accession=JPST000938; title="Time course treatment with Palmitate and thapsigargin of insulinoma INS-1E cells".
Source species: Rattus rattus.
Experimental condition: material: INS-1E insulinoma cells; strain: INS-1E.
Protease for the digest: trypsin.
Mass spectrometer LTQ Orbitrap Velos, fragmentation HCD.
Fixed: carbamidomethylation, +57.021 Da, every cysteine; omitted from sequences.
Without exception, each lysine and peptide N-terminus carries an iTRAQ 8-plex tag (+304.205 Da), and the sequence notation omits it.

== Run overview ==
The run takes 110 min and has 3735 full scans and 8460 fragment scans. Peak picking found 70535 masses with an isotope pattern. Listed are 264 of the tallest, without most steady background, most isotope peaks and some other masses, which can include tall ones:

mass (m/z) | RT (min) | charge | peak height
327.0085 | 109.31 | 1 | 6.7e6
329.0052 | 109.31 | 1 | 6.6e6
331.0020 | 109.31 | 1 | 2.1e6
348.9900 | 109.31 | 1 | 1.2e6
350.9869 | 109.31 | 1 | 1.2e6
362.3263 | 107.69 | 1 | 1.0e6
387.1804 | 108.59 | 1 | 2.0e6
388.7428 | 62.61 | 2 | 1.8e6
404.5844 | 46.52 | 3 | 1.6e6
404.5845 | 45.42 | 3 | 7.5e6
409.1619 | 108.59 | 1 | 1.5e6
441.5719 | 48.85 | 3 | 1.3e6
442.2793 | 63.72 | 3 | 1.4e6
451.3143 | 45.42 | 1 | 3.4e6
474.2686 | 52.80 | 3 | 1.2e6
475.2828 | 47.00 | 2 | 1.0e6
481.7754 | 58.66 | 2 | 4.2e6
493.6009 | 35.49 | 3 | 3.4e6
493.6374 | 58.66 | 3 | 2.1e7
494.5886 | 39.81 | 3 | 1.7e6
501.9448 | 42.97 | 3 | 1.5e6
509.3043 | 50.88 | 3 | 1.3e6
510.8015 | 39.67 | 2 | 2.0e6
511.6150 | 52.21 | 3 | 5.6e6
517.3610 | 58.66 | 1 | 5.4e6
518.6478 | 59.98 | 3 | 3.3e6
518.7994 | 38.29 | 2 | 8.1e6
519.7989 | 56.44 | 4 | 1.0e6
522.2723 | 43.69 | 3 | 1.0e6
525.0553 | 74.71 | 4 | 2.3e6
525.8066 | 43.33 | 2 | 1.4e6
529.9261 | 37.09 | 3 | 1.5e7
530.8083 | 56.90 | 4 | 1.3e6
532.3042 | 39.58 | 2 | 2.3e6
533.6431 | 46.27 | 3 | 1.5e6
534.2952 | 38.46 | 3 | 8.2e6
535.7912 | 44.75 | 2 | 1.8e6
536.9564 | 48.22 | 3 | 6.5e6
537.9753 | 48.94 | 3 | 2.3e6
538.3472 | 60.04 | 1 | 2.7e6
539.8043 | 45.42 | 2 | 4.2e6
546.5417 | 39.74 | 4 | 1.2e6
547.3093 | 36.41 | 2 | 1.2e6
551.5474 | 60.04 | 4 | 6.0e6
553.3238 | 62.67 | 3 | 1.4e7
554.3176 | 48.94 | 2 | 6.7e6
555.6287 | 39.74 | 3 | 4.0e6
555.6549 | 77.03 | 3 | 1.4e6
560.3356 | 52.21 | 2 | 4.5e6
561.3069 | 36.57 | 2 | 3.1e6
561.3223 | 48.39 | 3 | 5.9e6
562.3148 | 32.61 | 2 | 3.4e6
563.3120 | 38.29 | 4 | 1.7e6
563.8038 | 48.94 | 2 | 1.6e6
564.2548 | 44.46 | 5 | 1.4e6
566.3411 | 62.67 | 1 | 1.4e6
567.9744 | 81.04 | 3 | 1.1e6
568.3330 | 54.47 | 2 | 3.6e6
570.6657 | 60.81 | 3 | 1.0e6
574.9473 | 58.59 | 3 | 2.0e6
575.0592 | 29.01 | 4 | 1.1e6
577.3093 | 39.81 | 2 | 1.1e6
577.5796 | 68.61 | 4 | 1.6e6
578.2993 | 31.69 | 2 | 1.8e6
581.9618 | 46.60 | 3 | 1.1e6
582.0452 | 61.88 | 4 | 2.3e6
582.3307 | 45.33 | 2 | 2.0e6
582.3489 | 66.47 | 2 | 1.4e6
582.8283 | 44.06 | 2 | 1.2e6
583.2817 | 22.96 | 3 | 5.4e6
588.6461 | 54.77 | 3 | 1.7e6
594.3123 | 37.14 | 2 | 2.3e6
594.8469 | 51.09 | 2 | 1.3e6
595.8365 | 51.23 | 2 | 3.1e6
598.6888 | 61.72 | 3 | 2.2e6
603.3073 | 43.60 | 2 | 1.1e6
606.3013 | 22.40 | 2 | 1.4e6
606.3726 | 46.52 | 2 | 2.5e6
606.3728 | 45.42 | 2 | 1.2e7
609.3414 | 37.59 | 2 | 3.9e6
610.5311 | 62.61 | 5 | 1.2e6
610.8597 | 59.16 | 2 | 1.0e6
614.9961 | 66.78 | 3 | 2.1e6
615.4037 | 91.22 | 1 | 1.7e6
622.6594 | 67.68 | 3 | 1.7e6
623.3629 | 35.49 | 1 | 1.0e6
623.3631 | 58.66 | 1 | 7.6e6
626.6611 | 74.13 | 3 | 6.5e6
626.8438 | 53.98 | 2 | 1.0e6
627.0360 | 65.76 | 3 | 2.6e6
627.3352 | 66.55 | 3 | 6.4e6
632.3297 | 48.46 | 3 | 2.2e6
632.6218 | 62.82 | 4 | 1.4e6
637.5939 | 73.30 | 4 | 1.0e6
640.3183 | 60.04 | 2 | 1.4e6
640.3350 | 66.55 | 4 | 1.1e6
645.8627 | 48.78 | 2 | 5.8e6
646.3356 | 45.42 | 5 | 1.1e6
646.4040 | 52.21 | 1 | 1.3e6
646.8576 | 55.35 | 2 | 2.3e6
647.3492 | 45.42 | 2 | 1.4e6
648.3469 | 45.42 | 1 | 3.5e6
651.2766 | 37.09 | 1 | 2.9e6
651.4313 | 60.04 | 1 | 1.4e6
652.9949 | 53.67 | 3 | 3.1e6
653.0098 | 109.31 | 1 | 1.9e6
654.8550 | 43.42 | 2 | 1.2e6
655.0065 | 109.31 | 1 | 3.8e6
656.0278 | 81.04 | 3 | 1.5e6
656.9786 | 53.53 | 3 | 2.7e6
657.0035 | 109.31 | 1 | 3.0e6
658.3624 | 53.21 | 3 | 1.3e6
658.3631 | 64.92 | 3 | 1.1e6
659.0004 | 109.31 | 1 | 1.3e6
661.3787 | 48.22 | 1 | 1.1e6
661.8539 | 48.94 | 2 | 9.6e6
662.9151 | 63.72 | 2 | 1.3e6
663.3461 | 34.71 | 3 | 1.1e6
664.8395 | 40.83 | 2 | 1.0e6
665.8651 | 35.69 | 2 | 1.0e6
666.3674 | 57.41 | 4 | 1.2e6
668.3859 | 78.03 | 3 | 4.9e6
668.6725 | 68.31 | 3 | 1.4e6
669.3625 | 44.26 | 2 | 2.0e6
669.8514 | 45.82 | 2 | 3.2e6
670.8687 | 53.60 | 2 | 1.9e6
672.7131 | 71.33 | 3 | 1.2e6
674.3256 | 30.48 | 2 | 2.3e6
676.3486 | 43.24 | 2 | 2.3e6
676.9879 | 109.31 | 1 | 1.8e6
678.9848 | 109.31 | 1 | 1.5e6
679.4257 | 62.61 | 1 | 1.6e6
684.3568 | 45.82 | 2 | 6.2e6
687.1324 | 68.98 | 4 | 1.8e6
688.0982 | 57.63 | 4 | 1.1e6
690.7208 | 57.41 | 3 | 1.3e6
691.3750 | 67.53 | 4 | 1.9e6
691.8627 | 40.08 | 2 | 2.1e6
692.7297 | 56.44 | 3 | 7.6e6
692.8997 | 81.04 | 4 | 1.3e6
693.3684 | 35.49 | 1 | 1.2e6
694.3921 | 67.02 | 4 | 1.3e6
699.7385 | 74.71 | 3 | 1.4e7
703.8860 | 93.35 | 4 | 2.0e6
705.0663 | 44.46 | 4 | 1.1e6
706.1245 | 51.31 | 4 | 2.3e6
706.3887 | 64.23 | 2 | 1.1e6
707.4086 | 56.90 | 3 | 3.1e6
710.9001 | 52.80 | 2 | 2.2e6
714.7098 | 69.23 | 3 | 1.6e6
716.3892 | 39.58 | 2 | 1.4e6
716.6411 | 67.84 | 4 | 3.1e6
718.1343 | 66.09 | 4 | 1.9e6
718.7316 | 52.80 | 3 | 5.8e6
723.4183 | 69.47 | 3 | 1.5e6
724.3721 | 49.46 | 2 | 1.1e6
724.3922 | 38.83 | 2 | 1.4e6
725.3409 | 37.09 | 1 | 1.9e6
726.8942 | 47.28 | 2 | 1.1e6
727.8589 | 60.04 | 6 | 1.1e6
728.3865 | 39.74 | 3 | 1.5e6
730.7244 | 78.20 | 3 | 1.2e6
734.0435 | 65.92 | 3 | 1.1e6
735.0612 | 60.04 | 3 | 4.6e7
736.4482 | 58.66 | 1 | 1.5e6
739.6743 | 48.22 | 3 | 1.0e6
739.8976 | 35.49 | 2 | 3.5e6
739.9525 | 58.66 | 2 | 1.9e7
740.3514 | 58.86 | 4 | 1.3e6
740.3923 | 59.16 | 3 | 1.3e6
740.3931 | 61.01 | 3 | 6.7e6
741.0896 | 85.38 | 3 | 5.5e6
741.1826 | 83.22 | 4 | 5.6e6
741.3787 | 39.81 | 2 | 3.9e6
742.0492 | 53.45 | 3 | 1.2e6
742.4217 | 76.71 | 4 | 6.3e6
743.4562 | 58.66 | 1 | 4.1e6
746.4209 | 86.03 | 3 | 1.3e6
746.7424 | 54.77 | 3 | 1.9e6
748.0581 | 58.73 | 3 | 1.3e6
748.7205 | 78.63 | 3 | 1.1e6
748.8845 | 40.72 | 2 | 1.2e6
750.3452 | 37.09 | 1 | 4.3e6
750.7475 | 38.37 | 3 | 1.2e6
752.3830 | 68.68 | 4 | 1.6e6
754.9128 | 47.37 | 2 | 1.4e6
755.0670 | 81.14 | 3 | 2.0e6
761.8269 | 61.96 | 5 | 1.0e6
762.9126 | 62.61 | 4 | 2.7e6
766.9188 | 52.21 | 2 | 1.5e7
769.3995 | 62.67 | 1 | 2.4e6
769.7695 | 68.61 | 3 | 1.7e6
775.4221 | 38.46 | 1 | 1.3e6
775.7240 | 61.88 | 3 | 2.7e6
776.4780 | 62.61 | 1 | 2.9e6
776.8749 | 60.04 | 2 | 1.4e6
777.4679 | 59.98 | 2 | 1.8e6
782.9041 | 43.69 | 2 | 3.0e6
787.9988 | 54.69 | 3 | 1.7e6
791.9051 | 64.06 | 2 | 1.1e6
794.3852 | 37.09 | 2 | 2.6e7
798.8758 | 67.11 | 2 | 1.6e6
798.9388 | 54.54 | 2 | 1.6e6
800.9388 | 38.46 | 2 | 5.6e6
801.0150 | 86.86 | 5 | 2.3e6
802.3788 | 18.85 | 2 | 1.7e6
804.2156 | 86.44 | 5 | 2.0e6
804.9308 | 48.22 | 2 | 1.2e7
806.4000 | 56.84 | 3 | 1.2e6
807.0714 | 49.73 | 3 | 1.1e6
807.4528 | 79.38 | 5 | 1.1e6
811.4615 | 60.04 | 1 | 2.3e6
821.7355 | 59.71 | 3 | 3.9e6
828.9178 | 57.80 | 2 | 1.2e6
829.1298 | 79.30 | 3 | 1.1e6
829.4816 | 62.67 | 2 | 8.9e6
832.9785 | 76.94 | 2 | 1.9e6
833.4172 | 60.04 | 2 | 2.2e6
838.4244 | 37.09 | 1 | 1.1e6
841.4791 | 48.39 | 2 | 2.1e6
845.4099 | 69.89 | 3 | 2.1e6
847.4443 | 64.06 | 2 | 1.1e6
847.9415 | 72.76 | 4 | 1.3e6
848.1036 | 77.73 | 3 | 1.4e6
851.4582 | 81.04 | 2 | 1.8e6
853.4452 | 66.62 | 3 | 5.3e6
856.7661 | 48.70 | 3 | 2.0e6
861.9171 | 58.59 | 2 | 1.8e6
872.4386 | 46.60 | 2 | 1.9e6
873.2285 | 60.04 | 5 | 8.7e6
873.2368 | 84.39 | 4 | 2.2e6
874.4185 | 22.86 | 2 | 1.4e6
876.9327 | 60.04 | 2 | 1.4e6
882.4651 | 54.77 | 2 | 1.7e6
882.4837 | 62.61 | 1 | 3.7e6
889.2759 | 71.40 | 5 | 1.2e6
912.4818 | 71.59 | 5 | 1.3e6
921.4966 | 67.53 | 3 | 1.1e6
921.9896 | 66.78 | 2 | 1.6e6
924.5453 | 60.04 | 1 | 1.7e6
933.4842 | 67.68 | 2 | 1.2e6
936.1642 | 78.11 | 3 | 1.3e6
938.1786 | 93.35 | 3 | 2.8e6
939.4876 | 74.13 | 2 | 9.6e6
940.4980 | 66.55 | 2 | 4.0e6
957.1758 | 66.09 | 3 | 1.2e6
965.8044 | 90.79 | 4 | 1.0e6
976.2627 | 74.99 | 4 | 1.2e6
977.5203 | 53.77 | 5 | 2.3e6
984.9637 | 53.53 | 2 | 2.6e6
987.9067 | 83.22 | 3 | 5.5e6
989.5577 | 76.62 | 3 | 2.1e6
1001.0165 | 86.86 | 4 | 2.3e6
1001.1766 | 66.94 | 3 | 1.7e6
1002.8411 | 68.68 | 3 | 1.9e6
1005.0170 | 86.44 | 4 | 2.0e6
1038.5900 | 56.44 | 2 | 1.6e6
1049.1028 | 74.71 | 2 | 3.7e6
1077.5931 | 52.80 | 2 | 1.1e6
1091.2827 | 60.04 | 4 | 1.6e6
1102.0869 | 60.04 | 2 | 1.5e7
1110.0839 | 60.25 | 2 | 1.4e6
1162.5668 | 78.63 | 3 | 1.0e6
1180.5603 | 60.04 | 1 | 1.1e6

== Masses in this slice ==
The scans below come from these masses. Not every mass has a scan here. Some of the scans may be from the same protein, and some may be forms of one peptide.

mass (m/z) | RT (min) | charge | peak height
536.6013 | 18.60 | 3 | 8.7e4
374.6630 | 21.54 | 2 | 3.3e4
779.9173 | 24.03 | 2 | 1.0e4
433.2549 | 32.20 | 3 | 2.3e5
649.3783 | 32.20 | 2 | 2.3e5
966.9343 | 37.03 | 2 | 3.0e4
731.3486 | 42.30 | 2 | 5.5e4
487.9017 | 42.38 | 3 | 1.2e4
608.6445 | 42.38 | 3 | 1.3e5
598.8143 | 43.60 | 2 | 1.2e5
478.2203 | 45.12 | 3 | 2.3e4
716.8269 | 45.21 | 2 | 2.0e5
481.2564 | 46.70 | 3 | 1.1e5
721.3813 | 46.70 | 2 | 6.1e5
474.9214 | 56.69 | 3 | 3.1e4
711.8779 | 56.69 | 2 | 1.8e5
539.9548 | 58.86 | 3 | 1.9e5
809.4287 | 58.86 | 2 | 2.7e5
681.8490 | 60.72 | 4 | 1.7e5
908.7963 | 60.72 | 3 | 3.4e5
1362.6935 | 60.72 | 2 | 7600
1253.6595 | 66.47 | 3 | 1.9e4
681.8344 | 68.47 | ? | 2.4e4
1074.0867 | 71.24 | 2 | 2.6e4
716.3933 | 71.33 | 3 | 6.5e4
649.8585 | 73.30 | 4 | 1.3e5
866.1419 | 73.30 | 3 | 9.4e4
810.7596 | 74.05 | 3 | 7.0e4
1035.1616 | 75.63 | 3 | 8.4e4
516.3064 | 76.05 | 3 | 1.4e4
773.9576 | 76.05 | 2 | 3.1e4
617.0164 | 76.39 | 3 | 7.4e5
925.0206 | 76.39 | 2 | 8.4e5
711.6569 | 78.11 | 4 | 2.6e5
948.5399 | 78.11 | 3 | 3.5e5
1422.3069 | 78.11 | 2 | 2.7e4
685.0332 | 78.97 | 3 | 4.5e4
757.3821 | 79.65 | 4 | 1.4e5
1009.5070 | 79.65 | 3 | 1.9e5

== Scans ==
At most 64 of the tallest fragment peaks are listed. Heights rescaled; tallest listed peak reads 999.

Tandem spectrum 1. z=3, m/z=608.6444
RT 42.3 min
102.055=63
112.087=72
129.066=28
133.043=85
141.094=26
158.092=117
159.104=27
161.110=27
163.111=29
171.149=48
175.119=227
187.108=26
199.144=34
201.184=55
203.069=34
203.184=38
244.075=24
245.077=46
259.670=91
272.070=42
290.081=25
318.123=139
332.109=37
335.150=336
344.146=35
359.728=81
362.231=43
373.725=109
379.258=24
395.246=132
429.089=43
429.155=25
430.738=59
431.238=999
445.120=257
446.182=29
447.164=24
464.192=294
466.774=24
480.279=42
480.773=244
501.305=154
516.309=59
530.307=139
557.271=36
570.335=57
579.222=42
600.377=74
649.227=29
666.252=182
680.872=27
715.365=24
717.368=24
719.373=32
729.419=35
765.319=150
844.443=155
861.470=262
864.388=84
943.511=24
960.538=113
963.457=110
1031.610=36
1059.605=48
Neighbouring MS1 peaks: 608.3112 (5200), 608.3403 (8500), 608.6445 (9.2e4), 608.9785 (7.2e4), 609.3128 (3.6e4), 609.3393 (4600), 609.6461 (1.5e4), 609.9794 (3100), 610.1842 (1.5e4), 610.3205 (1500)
What each peak is:
m/z 102.055: imm(E)
m/z 112.087: imm(R-NH3)
m/z 133.043: imm(C(cam))
m/z 158.092: y1-NH3
m/z 171.149: int. VV-CO
m/z 175.119: y1
m/z 187.108: int. VS
m/z 199.144: int. VV
m/z 203.069: int. SD
m/z 245.077: int. ED
m/z 259.670: b2 2+
m/z 272.070: int. EC-H2O
m/z 290.081: int. EC
m/z 318.123: y2-NH3
m/z 332.109: int. SDE
m/z 335.150: y2
m/z 344.146: int. VED
m/z 362.231: b1
m/z 373.725: b4 2+
m/z 431.238: b5 2+
m/z 446.182: y3-H2O
m/z 447.164: y3-NH3
m/z 464.192: y3
m/z 480.773: b6 2+
m/z 501.305: b2-NH3
m/z 530.307: b7 2+
m/z 579.222: y4
m/z 600.377: b3-NH3
m/z 649.227: y5-NH3
m/z 666.252: y5
m/z 680.872: b10 2+
m/z 729.419: b4-NH3
m/z 765.319: y6
m/z 844.443: b5-NH3
m/z 861.470: b5
m/z 864.388: y7
m/z 943.511: b6-NH3
m/z 960.538: b6
m/z 963.457: y8
m/z 1031.610: a7
m/z 1059.605: b7
Candidates: {"GRVEDVVVSDECR": 0.99}
Source protein: Glucosamine 6-phosphate N-acetyltransferase (Gnpnat1, A6KDZ8, Rattus norvegicus)

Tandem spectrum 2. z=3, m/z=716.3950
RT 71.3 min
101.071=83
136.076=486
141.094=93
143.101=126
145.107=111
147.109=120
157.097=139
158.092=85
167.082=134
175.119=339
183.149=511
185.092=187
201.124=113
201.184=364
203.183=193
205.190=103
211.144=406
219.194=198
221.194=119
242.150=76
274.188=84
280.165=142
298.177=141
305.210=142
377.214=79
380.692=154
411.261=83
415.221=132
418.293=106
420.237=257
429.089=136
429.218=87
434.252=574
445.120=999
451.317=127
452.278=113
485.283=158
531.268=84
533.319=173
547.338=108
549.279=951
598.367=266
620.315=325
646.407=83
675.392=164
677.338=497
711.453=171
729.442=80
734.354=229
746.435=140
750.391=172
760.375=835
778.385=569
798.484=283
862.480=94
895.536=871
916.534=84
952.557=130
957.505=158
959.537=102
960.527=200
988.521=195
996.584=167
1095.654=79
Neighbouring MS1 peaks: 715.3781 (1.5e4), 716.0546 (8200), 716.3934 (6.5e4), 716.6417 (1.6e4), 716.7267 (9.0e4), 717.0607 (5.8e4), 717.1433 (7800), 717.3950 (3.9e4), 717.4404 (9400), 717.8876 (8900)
What each peak is:
m/z 101.071: imm(Q)
m/z 158.092: y1-NH3
m/z 175.119: y1
m/z 274.188: y2
m/z 280.165: int. VTP-H2O
m/z 298.177: int. VTP
m/z 305.210: tag ion
m/z 411.261: int. TPLV
m/z 434.252: b1
m/z 485.283: y4-CH4SO
m/z 531.268: b2-H2O
m/z 549.279: b2
m/z 598.367: y5-CH4SO
m/z 620.315: b3
m/z 677.338: b4
m/z 711.453: y6-CH4SO
m/z 750.391: a5
m/z 760.375: b5-H2O
m/z 778.385: b5
m/z 798.484: y7-CH4SO
m/z 862.480: y7
m/z 895.536: y8-CH4SO
m/z 959.537: y8
m/z 960.527: a7
m/z 988.521: b7
m/z 996.584: y9-CH4SO
m/z 1095.654: y10-CH4SO
Candidates: {"EDAGTPLVTPSLLQM[+15.9949]VR": 0.99}
Source protein: NHS like 3 (Nhsl3, A0A8I6B5N9, Rattus norvegicus)

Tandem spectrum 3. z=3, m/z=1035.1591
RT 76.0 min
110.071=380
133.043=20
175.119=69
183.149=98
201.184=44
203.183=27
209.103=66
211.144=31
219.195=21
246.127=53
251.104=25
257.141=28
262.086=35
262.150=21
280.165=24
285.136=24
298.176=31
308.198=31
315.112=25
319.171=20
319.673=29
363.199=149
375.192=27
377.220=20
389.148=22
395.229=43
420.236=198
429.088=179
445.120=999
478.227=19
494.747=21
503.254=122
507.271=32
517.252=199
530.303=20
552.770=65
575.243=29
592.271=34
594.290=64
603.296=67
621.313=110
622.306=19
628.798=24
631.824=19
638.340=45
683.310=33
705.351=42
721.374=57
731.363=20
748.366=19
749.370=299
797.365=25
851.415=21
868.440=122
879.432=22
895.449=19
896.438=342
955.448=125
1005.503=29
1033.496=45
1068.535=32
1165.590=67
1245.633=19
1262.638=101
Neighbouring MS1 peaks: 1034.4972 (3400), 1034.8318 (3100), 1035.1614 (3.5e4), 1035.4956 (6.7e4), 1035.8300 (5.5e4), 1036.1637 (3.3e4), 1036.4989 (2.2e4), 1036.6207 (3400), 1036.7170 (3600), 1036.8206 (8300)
What each peak is:
m/z 110.071: imm(H)
m/z 133.043: imm(C(cam))
m/z 175.119: y1
m/z 183.149: int. PI-CO
m/z 209.103: int. HA
m/z 211.144: int. PI
m/z 251.104: int. SY
m/z 257.141: int. FH-CO
m/z 262.086: int. TC
m/z 262.150: y2
m/z 280.165: int. PIS-H2O
m/z 285.136: int. FH
m/z 298.176: int. PIS
m/z 308.198: int. PPI
m/z 363.199: y3
m/z 389.148: int. CLD
m/z 395.229: int. PPIS
m/z 420.236: b1
m/z 478.227: y4
m/z 507.271: b2
m/z 517.252: b6 2+
m/z 552.770: b7 2+
m/z 575.243: y5-NH3
m/z 592.271: y5
m/z 594.290: b8-H2O 2+
m/z 603.296: b8 2+
m/z 621.313: b3
m/z 622.306: b3 isotope
m/z 631.824: y11 2+
m/z 683.310: b9 2+
m/z 705.351: y6
m/z 721.374: a4
m/z 731.363: b4-H2O
m/z 749.370: b4
m/z 797.365: b11 2+
m/z 868.440: a5
m/z 896.438: b5
m/z 955.448: y8
m/z 1005.503: a6
m/z 1033.496: b6
m/z 1068.535: y9
m/z 1165.590: y10
m/z 1262.638: y11
Candidates: {"DSNQFHATCLDTFPPISYLNDTSR": 0.99}
Source protein: Diphosphomevalonate decarboxylase (Mvd, Q62967, Rattus norvegicus)

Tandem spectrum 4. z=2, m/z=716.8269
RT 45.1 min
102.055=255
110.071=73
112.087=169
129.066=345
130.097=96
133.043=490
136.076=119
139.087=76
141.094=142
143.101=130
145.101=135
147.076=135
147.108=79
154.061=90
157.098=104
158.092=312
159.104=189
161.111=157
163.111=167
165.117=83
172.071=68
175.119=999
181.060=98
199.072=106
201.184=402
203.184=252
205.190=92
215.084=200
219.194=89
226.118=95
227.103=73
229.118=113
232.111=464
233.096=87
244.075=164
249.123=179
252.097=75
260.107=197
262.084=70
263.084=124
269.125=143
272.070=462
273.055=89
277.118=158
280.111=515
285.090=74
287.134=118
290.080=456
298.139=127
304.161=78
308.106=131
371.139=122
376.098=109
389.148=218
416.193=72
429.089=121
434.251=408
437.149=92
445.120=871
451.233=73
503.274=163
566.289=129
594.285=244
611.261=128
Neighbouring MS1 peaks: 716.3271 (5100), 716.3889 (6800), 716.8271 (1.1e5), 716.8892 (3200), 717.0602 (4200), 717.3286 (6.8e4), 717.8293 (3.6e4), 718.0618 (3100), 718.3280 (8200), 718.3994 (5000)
What each peak is:
m/z 102.055: imm(E)
m/z 112.087: imm(R-NH3)
m/z 133.043: imm(C(cam))
m/z 158.092: y1-NH3
m/z 175.119: y1
m/z 287.134: y2-NH3
m/z 304.161: y2
m/z 371.139: int. CVE-H2O
m/z 389.148: int. CVE
m/z 434.251: b1
m/z 437.149: int. ECF
m/z 451.233: y3
m/z 566.289: a2
m/z 594.285: b2
m/z 611.261: y4
Candidates: {"ECVECFER": 0.99}
Source protein: Tetratricopeptide repeat protein 27 (Ttc27, D3ZTG2, Rattus norvegicus)

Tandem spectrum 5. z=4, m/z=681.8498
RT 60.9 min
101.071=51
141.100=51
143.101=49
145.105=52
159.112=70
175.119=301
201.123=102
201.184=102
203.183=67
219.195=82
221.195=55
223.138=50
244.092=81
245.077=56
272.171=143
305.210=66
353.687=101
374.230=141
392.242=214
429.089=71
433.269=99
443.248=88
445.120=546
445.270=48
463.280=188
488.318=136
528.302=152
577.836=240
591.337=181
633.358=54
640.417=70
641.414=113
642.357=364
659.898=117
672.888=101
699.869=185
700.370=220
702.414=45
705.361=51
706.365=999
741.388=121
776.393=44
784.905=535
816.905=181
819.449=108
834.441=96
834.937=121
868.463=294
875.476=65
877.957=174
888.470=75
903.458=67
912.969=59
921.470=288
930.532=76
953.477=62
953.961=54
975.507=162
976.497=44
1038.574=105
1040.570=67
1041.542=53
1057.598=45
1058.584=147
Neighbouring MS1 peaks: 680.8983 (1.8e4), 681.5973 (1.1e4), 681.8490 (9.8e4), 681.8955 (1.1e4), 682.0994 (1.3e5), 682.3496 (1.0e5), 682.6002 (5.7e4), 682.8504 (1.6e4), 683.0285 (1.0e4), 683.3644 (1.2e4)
What each peak is:
m/z 101.071: imm(Q)
m/z 175.119: y1
m/z 201.123: int. LS
m/z 244.092: int. QD
m/z 245.077: int. DE
m/z 305.210: tag ion
m/z 392.242: b1
m/z 443.248: y7 2+
m/z 445.270: b2-H2O
m/z 463.280: b2
m/z 528.302: y9 2+
m/z 577.836: y10 2+
m/z 591.337: b3
m/z 633.358: y11-H2O 2+
m/z 642.357: y11 2+
m/z 699.869: y12 2+
m/z 700.370: y12 2+ isotope
m/z 706.365: b4
m/z 784.905: y14-CH4SO 2+
m/z 816.905: y14 2+
m/z 819.449: b5
m/z 868.463: y7-NH3
m/z 888.470: b6-H2O
m/z 921.470: y17-CH4SO 2+
m/z 953.477: y17 2+
m/z 975.507: b7-H2O
m/z 976.497: b7-NH3
m/z 1038.574: y9-NH3
Candidates: {"SAQDLSSVSM[+15.9949]DEVGIPLRNTER": 0.99}
Source protein: Sorbin and SH3 domain containing 1 (Sorbs1, A0ABK0LDC1, Rattus norvegicus)

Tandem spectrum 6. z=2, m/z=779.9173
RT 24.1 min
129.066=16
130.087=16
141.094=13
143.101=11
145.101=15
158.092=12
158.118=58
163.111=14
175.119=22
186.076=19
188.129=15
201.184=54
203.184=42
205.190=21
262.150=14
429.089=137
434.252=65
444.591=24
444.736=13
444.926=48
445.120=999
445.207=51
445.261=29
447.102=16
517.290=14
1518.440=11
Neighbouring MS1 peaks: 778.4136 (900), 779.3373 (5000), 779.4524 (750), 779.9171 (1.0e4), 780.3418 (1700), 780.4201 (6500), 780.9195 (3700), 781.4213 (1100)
What each peak is: -
Candidates: no peptide assigned

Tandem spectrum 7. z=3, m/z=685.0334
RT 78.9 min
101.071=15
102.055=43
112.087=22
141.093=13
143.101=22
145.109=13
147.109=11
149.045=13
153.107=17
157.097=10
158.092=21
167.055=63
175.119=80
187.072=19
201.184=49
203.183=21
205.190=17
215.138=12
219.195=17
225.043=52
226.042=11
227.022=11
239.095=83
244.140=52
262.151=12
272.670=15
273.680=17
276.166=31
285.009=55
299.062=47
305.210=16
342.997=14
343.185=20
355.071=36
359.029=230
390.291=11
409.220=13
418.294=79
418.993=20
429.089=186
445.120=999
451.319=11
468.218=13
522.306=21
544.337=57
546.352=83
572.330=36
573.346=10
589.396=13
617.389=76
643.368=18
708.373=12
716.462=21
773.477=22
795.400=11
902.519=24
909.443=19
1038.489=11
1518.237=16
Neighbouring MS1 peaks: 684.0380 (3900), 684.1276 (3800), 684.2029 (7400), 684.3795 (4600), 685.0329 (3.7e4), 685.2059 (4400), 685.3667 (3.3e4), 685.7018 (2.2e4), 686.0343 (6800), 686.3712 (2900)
What each peak is:
m/z 101.071: imm(Q)
m/z 102.055: imm(E)
m/z 112.087: imm(R-NH3)
m/z 158.092: y1-NH3
m/z 175.119: y1
m/z 244.140: y2-H2O
m/z 262.151: y2
m/z 305.210: tag ion
m/z 390.291: a1
m/z 409.220: y3
m/z 418.294: b1
m/z 522.306: y4
m/z 546.352: b2
m/z 589.396: a3
m/z 617.389: b3
m/z 708.373: y6
m/z 716.462: b4
m/z 773.477: b5
m/z 795.400: y7
m/z 902.519: b6
m/z 909.443: y8
m/z 1038.489: y9
Candidates: {"LQAVGELENSGELFSR": 0.99}
Source protein: Serine-protein kinase ATM (Atm, A0ABK0LQX5, Rattus norvegicus)

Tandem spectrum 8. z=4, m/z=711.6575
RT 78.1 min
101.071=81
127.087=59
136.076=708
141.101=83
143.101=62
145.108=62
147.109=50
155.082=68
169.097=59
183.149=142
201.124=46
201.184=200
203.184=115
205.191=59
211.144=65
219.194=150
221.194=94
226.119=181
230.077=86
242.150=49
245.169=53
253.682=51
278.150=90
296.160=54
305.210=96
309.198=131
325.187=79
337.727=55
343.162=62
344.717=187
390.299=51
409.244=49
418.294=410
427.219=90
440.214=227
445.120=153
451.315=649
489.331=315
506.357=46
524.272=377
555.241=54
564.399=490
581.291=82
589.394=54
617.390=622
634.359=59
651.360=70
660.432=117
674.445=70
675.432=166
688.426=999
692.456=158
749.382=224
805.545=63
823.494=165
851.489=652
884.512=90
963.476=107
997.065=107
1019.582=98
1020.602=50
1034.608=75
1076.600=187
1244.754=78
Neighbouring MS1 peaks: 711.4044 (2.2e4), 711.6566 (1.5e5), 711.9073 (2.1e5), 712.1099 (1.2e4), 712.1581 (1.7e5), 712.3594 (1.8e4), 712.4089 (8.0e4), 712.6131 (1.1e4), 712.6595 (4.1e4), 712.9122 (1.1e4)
What each peak is:
m/z 101.071: imm(Q)
m/z 127.087: int. GP-CO
m/z 136.076: imm(Y)
m/z 141.101: int. PA-CO
m/z 155.082: int. GP
m/z 169.097: int. PA
m/z 183.149: int. PI-CO
m/z 211.144: int. PI
m/z 226.119: int. PAG
m/z 230.077: int. ND
m/z 242.150: int. LQ
m/z 278.150: int. PPT-H2O
m/z 296.160: int. PPT
m/z 305.210: tag ion
m/z 325.187: int. PIN
m/z 343.162: int. IND
m/z 390.299: a1
m/z 409.244: int. PPTL
m/z 418.294: b1
m/z 427.219: int. PTLD
m/z 440.214: int. DPIN
m/z 451.315: y1
m/z 489.331: b2
m/z 524.272: int. PPTLD
m/z 564.399: y2
m/z 589.394: a3
m/z 617.390: b3
m/z 660.432: a4
m/z 674.445: y3-H2O
m/z 675.432: y3-NH3
m/z 688.426: b4
m/z 692.456: y3
m/z 805.545: y4
m/z 823.494: a5
m/z 851.489: b5
m/z 884.512: y13 2+
m/z 997.065: y16 2+
m/z 1019.582: b7
m/z 1020.602: b7 isotope
m/z 1034.608: y6
m/z 1076.600: b8
m/z 1244.754: y8
Candidates: {"LAQAYPAGPPTLDPINDLQLK": 0.99}
Source protein: SKI2 subunit of superkiller complex (Skic2, A0ABK0KVJ4, Rattus norvegicus)

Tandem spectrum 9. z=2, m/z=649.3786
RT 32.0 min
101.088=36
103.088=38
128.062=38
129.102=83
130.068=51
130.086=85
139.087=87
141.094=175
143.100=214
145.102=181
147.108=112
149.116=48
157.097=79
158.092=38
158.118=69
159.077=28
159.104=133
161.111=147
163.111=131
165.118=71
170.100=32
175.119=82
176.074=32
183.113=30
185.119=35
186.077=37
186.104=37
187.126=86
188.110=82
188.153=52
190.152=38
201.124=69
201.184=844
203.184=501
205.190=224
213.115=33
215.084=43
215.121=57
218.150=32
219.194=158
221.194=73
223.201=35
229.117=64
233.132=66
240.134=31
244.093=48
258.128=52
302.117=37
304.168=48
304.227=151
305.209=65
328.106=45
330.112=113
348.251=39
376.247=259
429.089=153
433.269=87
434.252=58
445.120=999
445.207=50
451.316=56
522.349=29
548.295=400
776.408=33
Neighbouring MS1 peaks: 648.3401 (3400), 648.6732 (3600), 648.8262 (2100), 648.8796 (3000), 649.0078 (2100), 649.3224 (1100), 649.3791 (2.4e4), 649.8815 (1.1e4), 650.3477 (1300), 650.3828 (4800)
What each peak is:
m/z 305.209: tag ion
m/z 348.251: a1
m/z 376.247: b1
m/z 433.269: b2
m/z 451.316: y1
m/z 522.349: y2
m/z 548.295: b3
m/z 776.408: b5
Candidates: {"AGDIDAK": 0.90}
Source protein: Neurochondrin (Ncdn, O35095, Rattus norvegicus)

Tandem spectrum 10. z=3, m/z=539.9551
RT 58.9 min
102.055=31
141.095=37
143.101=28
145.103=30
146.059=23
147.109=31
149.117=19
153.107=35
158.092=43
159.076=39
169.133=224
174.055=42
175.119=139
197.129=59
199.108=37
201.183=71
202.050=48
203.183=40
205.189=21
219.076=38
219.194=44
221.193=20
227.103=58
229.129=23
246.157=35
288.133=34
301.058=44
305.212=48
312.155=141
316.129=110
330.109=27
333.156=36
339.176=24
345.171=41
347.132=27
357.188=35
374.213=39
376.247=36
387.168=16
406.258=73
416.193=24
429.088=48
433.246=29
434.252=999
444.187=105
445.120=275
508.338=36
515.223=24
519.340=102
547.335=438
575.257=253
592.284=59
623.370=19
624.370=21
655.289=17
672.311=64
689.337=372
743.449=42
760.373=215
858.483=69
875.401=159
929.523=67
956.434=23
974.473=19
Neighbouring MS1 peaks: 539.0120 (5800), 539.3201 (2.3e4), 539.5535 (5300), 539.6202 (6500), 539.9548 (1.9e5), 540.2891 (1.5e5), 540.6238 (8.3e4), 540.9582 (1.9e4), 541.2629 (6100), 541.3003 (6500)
What each peak is:
m/z 102.055: imm(E)
m/z 158.092: y1-NH3
m/z 169.133: int. PV-CO
m/z 175.119: y1
m/z 197.129: int. PV
m/z 229.129: y2-NH3
m/z 246.157: y2
m/z 288.133: y4-NH3 2+
m/z 305.212: tag ion
m/z 312.155: int. PVD
m/z 316.129: int. PW[+31.9898]
m/z 345.171: y5 2+
m/z 347.132: int. W[+31.9898]Q
m/z 357.188: y3-NH3
m/z 374.213: y3
m/z 387.168: int. APW[+31.9898]
m/z 406.258: a1
m/z 434.252: b1
m/z 444.187: int. PW[+31.9898]Q
m/z 515.223: int. APW[+31.9898]Q
m/z 519.340: a2
m/z 547.335: b2
m/z 575.257: y4-NH3
m/z 592.284: y4
m/z 672.311: y5-NH3
m/z 689.337: y5
m/z 743.449: b4
m/z 760.373: y6
m/z 858.483: b5
m/z 875.401: y7
m/z 929.523: b6
m/z 974.473: y8
Candidates: {"EIPVDAPW[+31.9898]QAR": 0.90}
Source protein: Amine oxidase [flavin-containing] A (Maoa, P21396, Rattus norvegicus)

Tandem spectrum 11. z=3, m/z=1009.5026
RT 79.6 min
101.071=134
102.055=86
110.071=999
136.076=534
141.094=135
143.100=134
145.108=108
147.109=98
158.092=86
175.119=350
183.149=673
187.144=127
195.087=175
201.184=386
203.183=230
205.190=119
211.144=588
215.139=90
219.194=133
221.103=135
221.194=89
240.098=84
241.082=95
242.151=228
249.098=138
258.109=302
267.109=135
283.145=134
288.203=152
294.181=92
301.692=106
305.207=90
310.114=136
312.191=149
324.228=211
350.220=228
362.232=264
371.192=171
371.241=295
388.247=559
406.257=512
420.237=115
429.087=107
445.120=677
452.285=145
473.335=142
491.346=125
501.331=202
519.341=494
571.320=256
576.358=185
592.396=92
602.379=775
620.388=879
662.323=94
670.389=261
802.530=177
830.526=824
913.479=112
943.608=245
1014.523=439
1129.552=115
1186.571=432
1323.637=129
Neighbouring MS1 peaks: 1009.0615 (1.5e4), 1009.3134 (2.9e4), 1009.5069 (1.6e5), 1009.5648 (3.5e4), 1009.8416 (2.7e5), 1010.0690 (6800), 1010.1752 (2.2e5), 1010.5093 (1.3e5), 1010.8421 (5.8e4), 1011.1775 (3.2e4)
What each peak is:
m/z 101.071: imm(Q)
m/z 102.055: imm(E)
m/z 110.071: imm(H)
m/z 136.076: imm(Y)
m/z 158.092: y1-NH3
m/z 175.119: y1
m/z 288.203: y2
m/z 294.181: int. LTP-H2O
m/z 305.207: tag ion
m/z 310.114: int. HGD
m/z 312.191: int. LTP
m/z 324.228: int. PII
m/z 371.192: int. IQE
m/z 371.241: y3-CH4SO
m/z 406.257: b1
m/z 452.285: int. PIIQ
m/z 491.346: a2
m/z 501.331: b2-H2O
m/z 519.341: b2
m/z 571.320: y5-CH4SO
m/z 592.396: a3
m/z 602.379: b3-H2O
m/z 620.388: b3
m/z 670.389: y6-CH4SO
m/z 802.530: a5
m/z 830.526: b5
m/z 913.479: y8-CH4SO
m/z 943.608: b6
m/z 1014.523: y9-CH4SO
m/z 1129.552: y10-CH4SO
m/z 1186.571: y11-CH4SO
m/z 1323.637: y12-CH4SO
Candidates: {"TLTPIIQEYFEHGDTNEVAEM[+15.9949]LR": 0.90}
Source protein: Programmed cell death protein 4 (Pdcd4, Q9JID1, Rattus norvegicus)

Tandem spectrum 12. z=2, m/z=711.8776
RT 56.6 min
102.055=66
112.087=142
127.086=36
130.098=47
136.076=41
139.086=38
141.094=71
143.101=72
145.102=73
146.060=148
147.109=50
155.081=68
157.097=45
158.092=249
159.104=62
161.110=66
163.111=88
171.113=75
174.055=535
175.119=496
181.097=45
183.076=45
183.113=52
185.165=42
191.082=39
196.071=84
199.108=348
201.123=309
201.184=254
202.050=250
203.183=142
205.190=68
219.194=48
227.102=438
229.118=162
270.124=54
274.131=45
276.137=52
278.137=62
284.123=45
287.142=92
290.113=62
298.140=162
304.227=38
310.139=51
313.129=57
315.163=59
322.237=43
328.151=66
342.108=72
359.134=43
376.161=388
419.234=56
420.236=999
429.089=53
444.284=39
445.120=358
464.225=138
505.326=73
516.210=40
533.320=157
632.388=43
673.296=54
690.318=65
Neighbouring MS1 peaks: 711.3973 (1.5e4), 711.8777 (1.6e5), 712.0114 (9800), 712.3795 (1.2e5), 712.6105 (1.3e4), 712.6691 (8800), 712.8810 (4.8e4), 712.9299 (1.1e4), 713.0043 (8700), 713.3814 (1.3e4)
What each peak is:
m/z 102.055: imm(E)
m/z 112.087: imm(R-NH3)
m/z 158.092: y1-NH3
m/z 175.119: y1
m/z 298.140: int. PEA
m/z 310.139: int. TPE-H2O
m/z 328.151: int. TPE
m/z 376.161: y2-NH3
m/z 420.236: b1
m/z 464.225: y3
m/z 505.326: a2
m/z 516.210: int. PEAW[+31.9898]
m/z 533.320: b2
m/z 632.388: b3
m/z 673.296: y5-NH3
m/z 690.318: y5
Candidates: {"DIVTPEAW[+31.9898]R": 0.90}
Source protein: AT-rich interaction domain 1B (Arid1b, A0ABK0M6J6, Rattus norvegicus)

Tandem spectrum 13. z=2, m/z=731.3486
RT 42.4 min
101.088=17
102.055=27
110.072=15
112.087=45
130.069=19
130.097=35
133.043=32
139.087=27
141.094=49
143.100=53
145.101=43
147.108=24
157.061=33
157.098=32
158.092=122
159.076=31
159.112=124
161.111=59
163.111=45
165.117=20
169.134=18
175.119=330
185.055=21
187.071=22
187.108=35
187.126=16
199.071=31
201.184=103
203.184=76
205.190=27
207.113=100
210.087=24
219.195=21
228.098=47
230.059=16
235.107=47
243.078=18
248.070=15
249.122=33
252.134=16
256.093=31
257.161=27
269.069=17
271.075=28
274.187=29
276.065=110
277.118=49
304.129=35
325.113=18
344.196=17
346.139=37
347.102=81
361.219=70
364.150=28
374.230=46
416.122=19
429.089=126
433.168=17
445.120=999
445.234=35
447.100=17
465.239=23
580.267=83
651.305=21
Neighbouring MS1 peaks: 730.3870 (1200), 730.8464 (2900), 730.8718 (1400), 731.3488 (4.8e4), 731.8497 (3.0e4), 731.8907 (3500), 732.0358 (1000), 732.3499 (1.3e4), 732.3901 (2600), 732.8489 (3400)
What each peak is:
m/z 102.055: imm(E)
m/z 112.087: imm(R-NH3)
m/z 133.043: imm(C(cam))
m/z 158.092: y1-NH3
m/z 175.119: y1
m/z 257.161: y2-NH3
m/z 274.187: y2
m/z 344.196: y3-NH3
m/z 361.219: y3
m/z 465.239: b1
m/z 580.267: b2
m/z 651.305: b3
Candidates: {"CDASSFESVR": 0.99}
Source protein: Ring finger and SPRY domain containing 1 (Rspry1, A0A0G2K1G4, Rattus norvegicus)

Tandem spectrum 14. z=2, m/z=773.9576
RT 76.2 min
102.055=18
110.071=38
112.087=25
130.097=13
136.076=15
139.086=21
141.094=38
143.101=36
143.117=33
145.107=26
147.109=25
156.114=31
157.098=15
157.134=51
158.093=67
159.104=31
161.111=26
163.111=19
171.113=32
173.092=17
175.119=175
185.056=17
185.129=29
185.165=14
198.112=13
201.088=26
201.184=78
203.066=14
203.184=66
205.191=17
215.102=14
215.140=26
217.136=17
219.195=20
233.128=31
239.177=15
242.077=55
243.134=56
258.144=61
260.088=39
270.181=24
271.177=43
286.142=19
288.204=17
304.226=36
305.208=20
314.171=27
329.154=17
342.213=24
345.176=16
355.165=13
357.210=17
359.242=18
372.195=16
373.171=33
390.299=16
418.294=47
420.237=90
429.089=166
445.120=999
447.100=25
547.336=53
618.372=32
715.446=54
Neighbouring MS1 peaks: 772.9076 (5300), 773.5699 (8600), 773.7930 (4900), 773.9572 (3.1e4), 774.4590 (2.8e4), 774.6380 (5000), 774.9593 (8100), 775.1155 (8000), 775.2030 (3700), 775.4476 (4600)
What each peak is:
m/z 102.055: imm(E)
m/z 112.087: imm(R-NH3)
m/z 158.093: y1-NH3
m/z 175.119: y1
m/z 271.177: y2-NH3
m/z 288.204: y2
m/z 305.208: tag ion
m/z 342.213: y3-NH3
m/z 359.242: y3
m/z 390.299: a1
m/z 418.294: b1
m/z 547.336: b2
m/z 618.372: b3
m/z 715.446: y7
Candidates: {"LEAVDSGLVALR": 0.99}
Source protein: Structural maintenance of chromosomes protein 5 (Smc5, A0ABK0LTW9, Rattus norvegicus)

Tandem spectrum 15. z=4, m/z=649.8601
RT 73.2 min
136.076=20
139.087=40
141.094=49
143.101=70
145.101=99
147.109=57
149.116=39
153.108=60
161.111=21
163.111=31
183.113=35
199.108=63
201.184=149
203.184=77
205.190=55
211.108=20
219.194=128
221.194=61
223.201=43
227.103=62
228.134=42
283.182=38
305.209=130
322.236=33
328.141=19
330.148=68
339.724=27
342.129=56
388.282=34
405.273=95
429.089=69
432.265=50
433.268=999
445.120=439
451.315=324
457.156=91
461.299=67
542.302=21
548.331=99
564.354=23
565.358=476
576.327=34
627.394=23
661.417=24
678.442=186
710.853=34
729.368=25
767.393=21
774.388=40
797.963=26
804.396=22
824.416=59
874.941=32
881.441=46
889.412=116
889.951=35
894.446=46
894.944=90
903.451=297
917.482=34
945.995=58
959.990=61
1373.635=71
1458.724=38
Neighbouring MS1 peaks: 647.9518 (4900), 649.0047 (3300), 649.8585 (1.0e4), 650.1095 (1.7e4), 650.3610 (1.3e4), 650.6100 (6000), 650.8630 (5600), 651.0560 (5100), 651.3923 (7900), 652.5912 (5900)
What each peak is:
m/z 199.108: int. PE-CO
m/z 227.103: int. PE
m/z 228.134: int. LN
m/z 283.182: y2 2+
m/z 305.209: tag ion
m/z 339.724: y3 2+
m/z 342.129: int. PED
m/z 405.273: a1
m/z 433.268: b1
m/z 451.315: y1
m/z 457.156: int. PEDD
m/z 548.331: y2-NH3
m/z 565.358: y2
m/z 661.417: y3-NH3
m/z 678.442: y3
m/z 710.853: b9 2+
m/z 767.393: b10 2+
m/z 774.388: b4
m/z 797.963: y11 2+
m/z 824.416: b11 2+
m/z 874.941: b12 2+
m/z 889.412: b5
m/z 894.446: b13-H2O 2+
m/z 894.944: b13-NH3 2+
m/z 903.451: b13 2+
m/z 959.990: b14 2+
Candidates: {"QPEDDLFDRLNTGILNK": 0.99}
Source protein: DNA topoisomerase 1 (Top1, Q9WUL0, Rattus norvegicus)

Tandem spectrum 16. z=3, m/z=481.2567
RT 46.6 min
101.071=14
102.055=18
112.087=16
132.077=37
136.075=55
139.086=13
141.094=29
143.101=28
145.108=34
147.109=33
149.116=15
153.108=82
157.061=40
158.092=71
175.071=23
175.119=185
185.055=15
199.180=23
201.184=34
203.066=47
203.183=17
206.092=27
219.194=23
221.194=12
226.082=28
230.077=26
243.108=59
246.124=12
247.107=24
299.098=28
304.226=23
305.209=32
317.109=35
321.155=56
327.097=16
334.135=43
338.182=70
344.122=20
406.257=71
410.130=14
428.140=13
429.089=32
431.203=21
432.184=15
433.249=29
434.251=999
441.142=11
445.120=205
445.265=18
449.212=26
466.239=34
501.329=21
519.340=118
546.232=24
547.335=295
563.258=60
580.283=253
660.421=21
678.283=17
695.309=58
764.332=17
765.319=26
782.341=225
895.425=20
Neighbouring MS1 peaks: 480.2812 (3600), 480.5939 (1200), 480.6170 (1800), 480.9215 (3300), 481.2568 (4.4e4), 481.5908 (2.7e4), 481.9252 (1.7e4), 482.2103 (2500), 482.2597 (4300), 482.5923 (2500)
What each peak is:
m/z 101.071: imm(Q)
m/z 102.055: imm(E)
m/z 112.087: imm(R-NH3)
m/z 136.075: imm(Y)
m/z 158.092: y1-NH3
m/z 175.071: int. SD-CO
m/z 175.119: y1
m/z 185.055: int. SD-H2O
m/z 203.066: int. SD
m/z 230.077: int. DN
m/z 243.108: int. NQ
m/z 299.098: int. SDN-H2O
m/z 305.209: tag ion
m/z 317.109: int. SDN
m/z 321.155: y2-NH3
m/z 338.182: y2
m/z 406.257: a1
m/z 434.251: b1
m/z 449.212: y3-NH3
m/z 466.239: y3
m/z 519.340: a2
m/z 547.335: b2
m/z 563.258: y4-NH3
m/z 580.283: y4
m/z 660.421: b3
m/z 678.283: y5-NH3
m/z 695.309: y5
m/z 764.332: y6-H2O
m/z 765.319: y6-NH3
m/z 782.341: y6
m/z 895.425: y7
Candidates: {"ELISDNQYR": 0.99}
Source protein: DNA replication licensing factor MCM3 (Mcm3, D3ZFP4, Rattus norvegicus)

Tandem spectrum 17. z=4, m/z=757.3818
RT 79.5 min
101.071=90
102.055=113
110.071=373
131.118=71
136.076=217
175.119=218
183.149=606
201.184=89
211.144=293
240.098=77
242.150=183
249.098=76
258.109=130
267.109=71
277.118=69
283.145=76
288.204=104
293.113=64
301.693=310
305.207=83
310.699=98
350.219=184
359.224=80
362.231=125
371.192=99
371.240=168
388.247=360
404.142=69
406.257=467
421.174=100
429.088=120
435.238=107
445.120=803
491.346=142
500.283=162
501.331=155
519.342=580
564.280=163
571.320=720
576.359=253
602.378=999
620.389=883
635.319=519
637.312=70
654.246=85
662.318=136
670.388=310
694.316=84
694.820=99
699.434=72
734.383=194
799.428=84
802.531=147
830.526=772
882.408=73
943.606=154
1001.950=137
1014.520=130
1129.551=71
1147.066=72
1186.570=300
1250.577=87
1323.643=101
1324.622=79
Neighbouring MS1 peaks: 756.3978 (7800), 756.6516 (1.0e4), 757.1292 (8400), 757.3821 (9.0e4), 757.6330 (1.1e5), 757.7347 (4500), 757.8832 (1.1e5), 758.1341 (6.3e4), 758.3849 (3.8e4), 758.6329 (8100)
Same neutral mass as scan 11, in a different charge state and at about the same time. Recurring here: that scan's b1, b2, b3, b5, b6, y1 and y2.
What each peak is:
m/z 101.071: imm(Q)
m/z 102.055: imm(E)
m/z 110.071: imm(H)
m/z 136.076: imm(Y)
m/z 175.119: y1
m/z 183.149: int. PI-CO
m/z 211.144: int. PI
m/z 240.098: int. QE-H2O
m/z 242.150: int. IQ
m/z 249.098: int. EH-H2O
m/z 258.109: int. QE
m/z 267.109: int. EH
m/z 277.118: int. FE
m/z 288.204: y2
m/z 293.113: int. EY
m/z 305.207: tag ion
m/z 371.192: int. IQE
m/z 371.240: y3-CH4SO
m/z 406.257: b1
m/z 421.174: int. QEY
m/z 435.238: y3
m/z 491.346: a2
m/z 500.283: y4-CH4SO
m/z 501.331: b2-H2O
m/z 519.342: b2
m/z 564.280: y4
m/z 571.320: y5-CH4SO
m/z 602.378: b3-H2O
m/z 620.389: b3
m/z 635.319: y5
m/z 662.318: y12-CH4SO 2+
m/z 670.388: y6-CH4SO
m/z 694.316: y12 2+
m/z 694.820: y12 2+ isotope
m/z 699.434: b4-H2O
m/z 734.383: y6
m/z 799.428: y7-CH4SO
m/z 802.531: a5
m/z 830.526: b5
m/z 943.606: b6
m/z 1014.520: y9-CH4SO
m/z 1129.551: y10-CH4SO
m/z 1147.066: b17 2+
m/z 1186.570: y11-CH4SO
m/z 1250.577: y11
m/z 1323.643: y12-CH4SO
Candidates: {"TLTPIIQEYFEHGDTNEVAEM[+15.9949]LR": 0.99}
Source protein: Programmed cell death protein 4 (Pdcd4, Q9JID1, Rattus norvegicus)

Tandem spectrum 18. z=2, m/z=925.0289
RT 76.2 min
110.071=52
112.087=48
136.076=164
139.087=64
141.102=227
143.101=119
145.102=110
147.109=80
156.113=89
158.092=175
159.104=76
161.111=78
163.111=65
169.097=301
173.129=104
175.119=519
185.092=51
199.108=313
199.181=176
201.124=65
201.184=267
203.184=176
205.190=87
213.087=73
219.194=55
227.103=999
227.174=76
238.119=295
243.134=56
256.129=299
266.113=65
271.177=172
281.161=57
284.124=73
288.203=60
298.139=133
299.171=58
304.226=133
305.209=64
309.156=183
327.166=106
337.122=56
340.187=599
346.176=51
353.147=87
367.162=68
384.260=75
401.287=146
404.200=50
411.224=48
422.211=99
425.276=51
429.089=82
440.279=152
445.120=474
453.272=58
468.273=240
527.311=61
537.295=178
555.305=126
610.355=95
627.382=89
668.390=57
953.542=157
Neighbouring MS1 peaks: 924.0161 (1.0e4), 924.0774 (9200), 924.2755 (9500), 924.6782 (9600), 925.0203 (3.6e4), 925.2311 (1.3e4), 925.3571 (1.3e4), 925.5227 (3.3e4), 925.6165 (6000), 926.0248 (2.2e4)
What each peak is:
m/z 112.087: imm(R-NH3)
m/z 136.076: imm(Y)
m/z 158.092: y1-NH3
m/z 175.119: y1
m/z 238.119: int. PAS-H2O
m/z 256.129: int. PAS
m/z 271.177: y2-NH3
m/z 284.124: int. DPA
m/z 288.203: y2
m/z 298.139: int. APE
m/z 305.209: tag ion
m/z 327.166: int. PASA
m/z 340.187: int. PEL
m/z 384.260: y3-NH3
m/z 401.287: y3
m/z 411.224: int. APEL
m/z 440.279: a1
m/z 453.272: int. PELL
m/z 468.273: b1
m/z 527.311: a2
m/z 537.295: b2-H2O
m/z 555.305: b2
m/z 610.355: y5-NH3
m/z 627.382: y5
m/z 668.390: b3
m/z 953.542: y9
Candidates: {"YSLIDPASAPELLR": 0.90}
Source protein: CAP-Gly domain-containing linker protein 2 (Clip2, O55156, Rattus norvegicus)

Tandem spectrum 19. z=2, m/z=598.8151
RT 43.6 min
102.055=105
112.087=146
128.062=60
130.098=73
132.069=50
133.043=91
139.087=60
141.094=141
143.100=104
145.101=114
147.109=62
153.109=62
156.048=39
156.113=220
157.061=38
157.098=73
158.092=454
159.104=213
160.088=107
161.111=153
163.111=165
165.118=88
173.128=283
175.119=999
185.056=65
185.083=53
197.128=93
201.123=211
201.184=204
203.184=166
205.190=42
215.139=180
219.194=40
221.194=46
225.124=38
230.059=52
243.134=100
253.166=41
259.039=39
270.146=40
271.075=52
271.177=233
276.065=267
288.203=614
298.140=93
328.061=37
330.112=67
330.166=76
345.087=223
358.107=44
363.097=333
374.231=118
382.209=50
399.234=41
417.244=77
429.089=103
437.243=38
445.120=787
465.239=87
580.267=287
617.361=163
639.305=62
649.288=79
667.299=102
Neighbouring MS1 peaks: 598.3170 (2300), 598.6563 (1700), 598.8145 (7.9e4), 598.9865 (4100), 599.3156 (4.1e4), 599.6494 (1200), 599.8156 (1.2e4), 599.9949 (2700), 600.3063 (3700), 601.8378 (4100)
What each peak is:
m/z 102.055: imm(E)
m/z 112.087: imm(R-NH3)
m/z 133.043: imm(C(cam))
m/z 158.092: y1-NH3
m/z 175.119: y1
m/z 271.177: y2-NH3
m/z 288.203: y2
m/z 330.166: int. SLE
m/z 399.234: y3-H2O
m/z 417.244: y3
m/z 437.243: a1
m/z 465.239: b1
m/z 580.267: b2
m/z 617.361: y5
m/z 639.305: a3
m/z 649.288: b3-H2O
m/z 667.299: b3
Candidates: {"CDSLELR": 0.99}
Source protein: BRCA1-associated protein (Brap, A6J1D1, Rattus norvegicus)

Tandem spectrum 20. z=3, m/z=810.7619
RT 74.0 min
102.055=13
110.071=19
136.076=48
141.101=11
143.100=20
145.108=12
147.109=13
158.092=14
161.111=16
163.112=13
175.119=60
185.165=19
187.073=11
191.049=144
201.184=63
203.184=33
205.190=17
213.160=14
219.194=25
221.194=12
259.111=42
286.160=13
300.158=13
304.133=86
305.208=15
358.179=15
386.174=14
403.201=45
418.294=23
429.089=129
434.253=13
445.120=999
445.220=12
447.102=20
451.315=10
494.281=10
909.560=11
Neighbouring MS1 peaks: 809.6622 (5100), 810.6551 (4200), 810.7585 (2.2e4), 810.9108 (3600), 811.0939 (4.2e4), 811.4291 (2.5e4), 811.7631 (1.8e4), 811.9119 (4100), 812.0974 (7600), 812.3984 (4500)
What each peak is: -
Candidates: unknown

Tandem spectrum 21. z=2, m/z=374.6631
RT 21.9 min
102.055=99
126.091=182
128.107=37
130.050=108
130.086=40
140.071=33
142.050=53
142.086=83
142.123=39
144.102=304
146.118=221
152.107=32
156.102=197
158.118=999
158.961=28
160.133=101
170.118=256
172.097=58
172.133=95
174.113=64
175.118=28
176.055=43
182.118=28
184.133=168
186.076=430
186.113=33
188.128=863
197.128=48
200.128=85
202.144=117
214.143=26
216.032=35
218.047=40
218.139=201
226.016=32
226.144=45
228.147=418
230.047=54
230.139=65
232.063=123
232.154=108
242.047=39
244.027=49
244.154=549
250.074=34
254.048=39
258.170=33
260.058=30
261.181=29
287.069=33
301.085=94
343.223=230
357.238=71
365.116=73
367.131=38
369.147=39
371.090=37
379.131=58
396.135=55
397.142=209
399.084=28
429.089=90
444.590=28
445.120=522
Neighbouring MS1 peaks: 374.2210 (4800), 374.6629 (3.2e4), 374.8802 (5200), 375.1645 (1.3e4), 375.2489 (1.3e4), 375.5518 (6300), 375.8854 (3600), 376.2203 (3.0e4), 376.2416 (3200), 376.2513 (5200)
What each peak is: -
Candidates: no peptide assigned

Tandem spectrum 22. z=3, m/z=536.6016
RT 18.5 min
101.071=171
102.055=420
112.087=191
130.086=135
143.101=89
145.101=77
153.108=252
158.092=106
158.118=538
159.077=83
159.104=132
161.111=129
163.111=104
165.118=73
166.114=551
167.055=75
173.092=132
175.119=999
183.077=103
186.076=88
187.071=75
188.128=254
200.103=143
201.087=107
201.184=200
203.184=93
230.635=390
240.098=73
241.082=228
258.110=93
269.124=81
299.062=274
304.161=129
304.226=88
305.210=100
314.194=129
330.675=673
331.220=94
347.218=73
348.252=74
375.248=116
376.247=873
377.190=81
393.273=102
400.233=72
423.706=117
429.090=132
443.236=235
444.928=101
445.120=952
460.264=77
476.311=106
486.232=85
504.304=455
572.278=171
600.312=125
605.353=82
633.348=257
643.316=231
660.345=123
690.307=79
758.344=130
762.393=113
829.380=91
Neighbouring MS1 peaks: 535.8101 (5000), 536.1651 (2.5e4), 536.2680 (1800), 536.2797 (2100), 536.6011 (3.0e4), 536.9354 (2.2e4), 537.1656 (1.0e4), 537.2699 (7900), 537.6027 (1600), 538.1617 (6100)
What each peak is:
m/z 101.071: imm(Q)
m/z 102.055: imm(E)
m/z 112.087: imm(R-NH3)
m/z 158.092: y1-NH3
m/z 159.077: int. AD-CO
m/z 166.114: y2 2+
m/z 173.092: int. EA-CO
m/z 175.119: y1
m/z 183.077: int. EA-H2O
m/z 187.071: int. AD
m/z 201.087: int. EA
m/z 230.635: y3 2+
m/z 240.098: int. QE-H2O
m/z 258.110: int. QE
m/z 305.210: tag ion
m/z 314.194: y2-NH3
m/z 330.675: y5 2+
m/z 331.220: y2
m/z 348.252: a1
m/z 376.247: b1
m/z 423.706: y7 2+
m/z 443.236: y3-NH3
m/z 460.264: y3
m/z 476.311: a2
m/z 486.232: int. AEER
m/z 504.304: b2
m/z 572.278: y4-NH3
m/z 605.353: a3
m/z 633.348: b3
m/z 643.316: y5-NH3
m/z 660.345: y5
m/z 758.344: y6-NH3
m/z 762.393: b4
m/z 829.380: y7-NH3
Candidates: {"AQEEADAEERR": 0.99}
Source protein: Neurosecretory protein VGF (Vgf, P20156, Rattus norvegicus)

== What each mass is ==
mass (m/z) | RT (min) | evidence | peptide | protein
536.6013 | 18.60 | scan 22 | AQEEADAEERR | Vgf
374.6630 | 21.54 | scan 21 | no label | -
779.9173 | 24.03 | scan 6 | no label | -
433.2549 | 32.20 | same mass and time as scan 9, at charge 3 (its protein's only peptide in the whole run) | AGDIDAK | Ncdn (rests on one peptide)
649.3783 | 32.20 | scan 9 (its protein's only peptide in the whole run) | AGDIDAK | Ncdn (rests on one peptide)
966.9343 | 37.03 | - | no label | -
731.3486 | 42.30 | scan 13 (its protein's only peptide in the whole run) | CDASSFESVR | Rspry1 (rests on one peptide)
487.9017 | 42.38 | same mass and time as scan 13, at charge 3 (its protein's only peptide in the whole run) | CDASSFESVR | Rspry1 (rests on one peptide)
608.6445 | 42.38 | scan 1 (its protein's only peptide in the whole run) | GRVEDVVVSDECR | Gnpnat1 (rests on one peptide)
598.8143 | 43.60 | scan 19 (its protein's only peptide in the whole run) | CDSLELR | Brap (rests on one peptide)
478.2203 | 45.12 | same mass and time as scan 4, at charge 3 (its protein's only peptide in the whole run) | ECVECFER | Ttc27 (rests on one peptide)
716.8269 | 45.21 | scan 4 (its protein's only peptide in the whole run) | ECVECFER | Ttc27 (rests on one peptide)
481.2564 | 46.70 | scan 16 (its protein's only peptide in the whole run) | ELISDNQYR | Mcm3 (rests on one peptide)
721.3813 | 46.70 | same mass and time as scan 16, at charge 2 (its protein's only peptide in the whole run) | ELISDNQYR | Mcm3 (rests on one peptide)
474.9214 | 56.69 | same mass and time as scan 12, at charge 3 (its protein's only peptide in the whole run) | DIVTPEAW[+31.9898]R | Arid1b (rests on one peptide)
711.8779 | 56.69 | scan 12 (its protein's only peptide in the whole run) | DIVTPEAW[+31.9898]R | Arid1b (rests on one peptide)
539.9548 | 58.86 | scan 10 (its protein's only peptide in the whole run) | EIPVDAPW[+31.9898]QAR | Maoa (rests on one peptide)
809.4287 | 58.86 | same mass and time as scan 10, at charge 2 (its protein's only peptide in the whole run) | EIPVDAPW[+31.9898]QAR | Maoa (rests on one peptide)
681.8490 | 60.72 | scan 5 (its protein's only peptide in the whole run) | SAQDLSSVSM[+15.9949]DEVGIPLRNTER | Sorbs1 (rests on one peptide)
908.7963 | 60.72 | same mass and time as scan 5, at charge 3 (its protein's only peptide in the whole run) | SAQDLSSVSM[+15.9949]DEVGIPLRNTER | Sorbs1 (rests on one peptide)
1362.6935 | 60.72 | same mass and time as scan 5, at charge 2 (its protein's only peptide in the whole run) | SAQDLSSVSM[+15.9949]DEVGIPLRNTER | Sorbs1 (rests on one peptide)
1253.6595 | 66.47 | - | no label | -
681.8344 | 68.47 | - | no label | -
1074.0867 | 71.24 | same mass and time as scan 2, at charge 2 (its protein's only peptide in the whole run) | EDAGTPLVTPSLLQM[+15.9949]VR | Nhsl3 (rests on one peptide)
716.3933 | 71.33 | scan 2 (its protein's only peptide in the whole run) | EDAGTPLVTPSLLQM[+15.9949]VR | Nhsl3 (rests on one peptide)
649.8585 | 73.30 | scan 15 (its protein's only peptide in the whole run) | QPEDDLFDRLNTGILNK | Top1 (rests on one peptide)
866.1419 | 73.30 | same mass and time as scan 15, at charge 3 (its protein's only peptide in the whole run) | QPEDDLFDRLNTGILNK | Top1 (rests on one peptide)
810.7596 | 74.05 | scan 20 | no label | -
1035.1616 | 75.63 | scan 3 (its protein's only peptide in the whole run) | DSNQFHATCLDTFPPISYLNDTSR | Mvd (rests on one peptide)
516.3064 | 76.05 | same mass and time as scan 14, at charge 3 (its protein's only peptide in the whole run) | LEAVDSGLVALR | Smc5 (rests on one peptide)
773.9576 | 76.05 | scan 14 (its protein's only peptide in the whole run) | LEAVDSGLVALR | Smc5 (rests on one peptide)
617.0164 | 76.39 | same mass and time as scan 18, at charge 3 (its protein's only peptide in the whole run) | YSLIDPASAPELLR | Clip2 (rests on one peptide)
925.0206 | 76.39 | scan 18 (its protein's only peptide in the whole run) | YSLIDPASAPELLR | Clip2 (rests on one peptide)
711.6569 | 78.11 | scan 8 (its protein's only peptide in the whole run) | LAQAYPAGPPTLDPINDLQLK | Skic2 (rests on one peptide)
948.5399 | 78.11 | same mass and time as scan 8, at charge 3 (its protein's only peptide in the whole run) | LAQAYPAGPPTLDPINDLQLK | Skic2 (rests on one peptide)
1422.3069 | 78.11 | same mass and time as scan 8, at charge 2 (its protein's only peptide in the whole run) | LAQAYPAGPPTLDPINDLQLK | Skic2 (rests on one peptide)
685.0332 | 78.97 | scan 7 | LQAVGELENSGELFSR | Atm
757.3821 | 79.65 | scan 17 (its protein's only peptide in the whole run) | TLTPIIQEYFEHGDTNEVAEM[+15.9949]LR | Pdcd4 (rests on one peptide)
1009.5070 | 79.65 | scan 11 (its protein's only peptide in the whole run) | TLTPIIQEYFEHGDTNEVAEM[+15.9949]LR | Pdcd4 (rests on one peptide)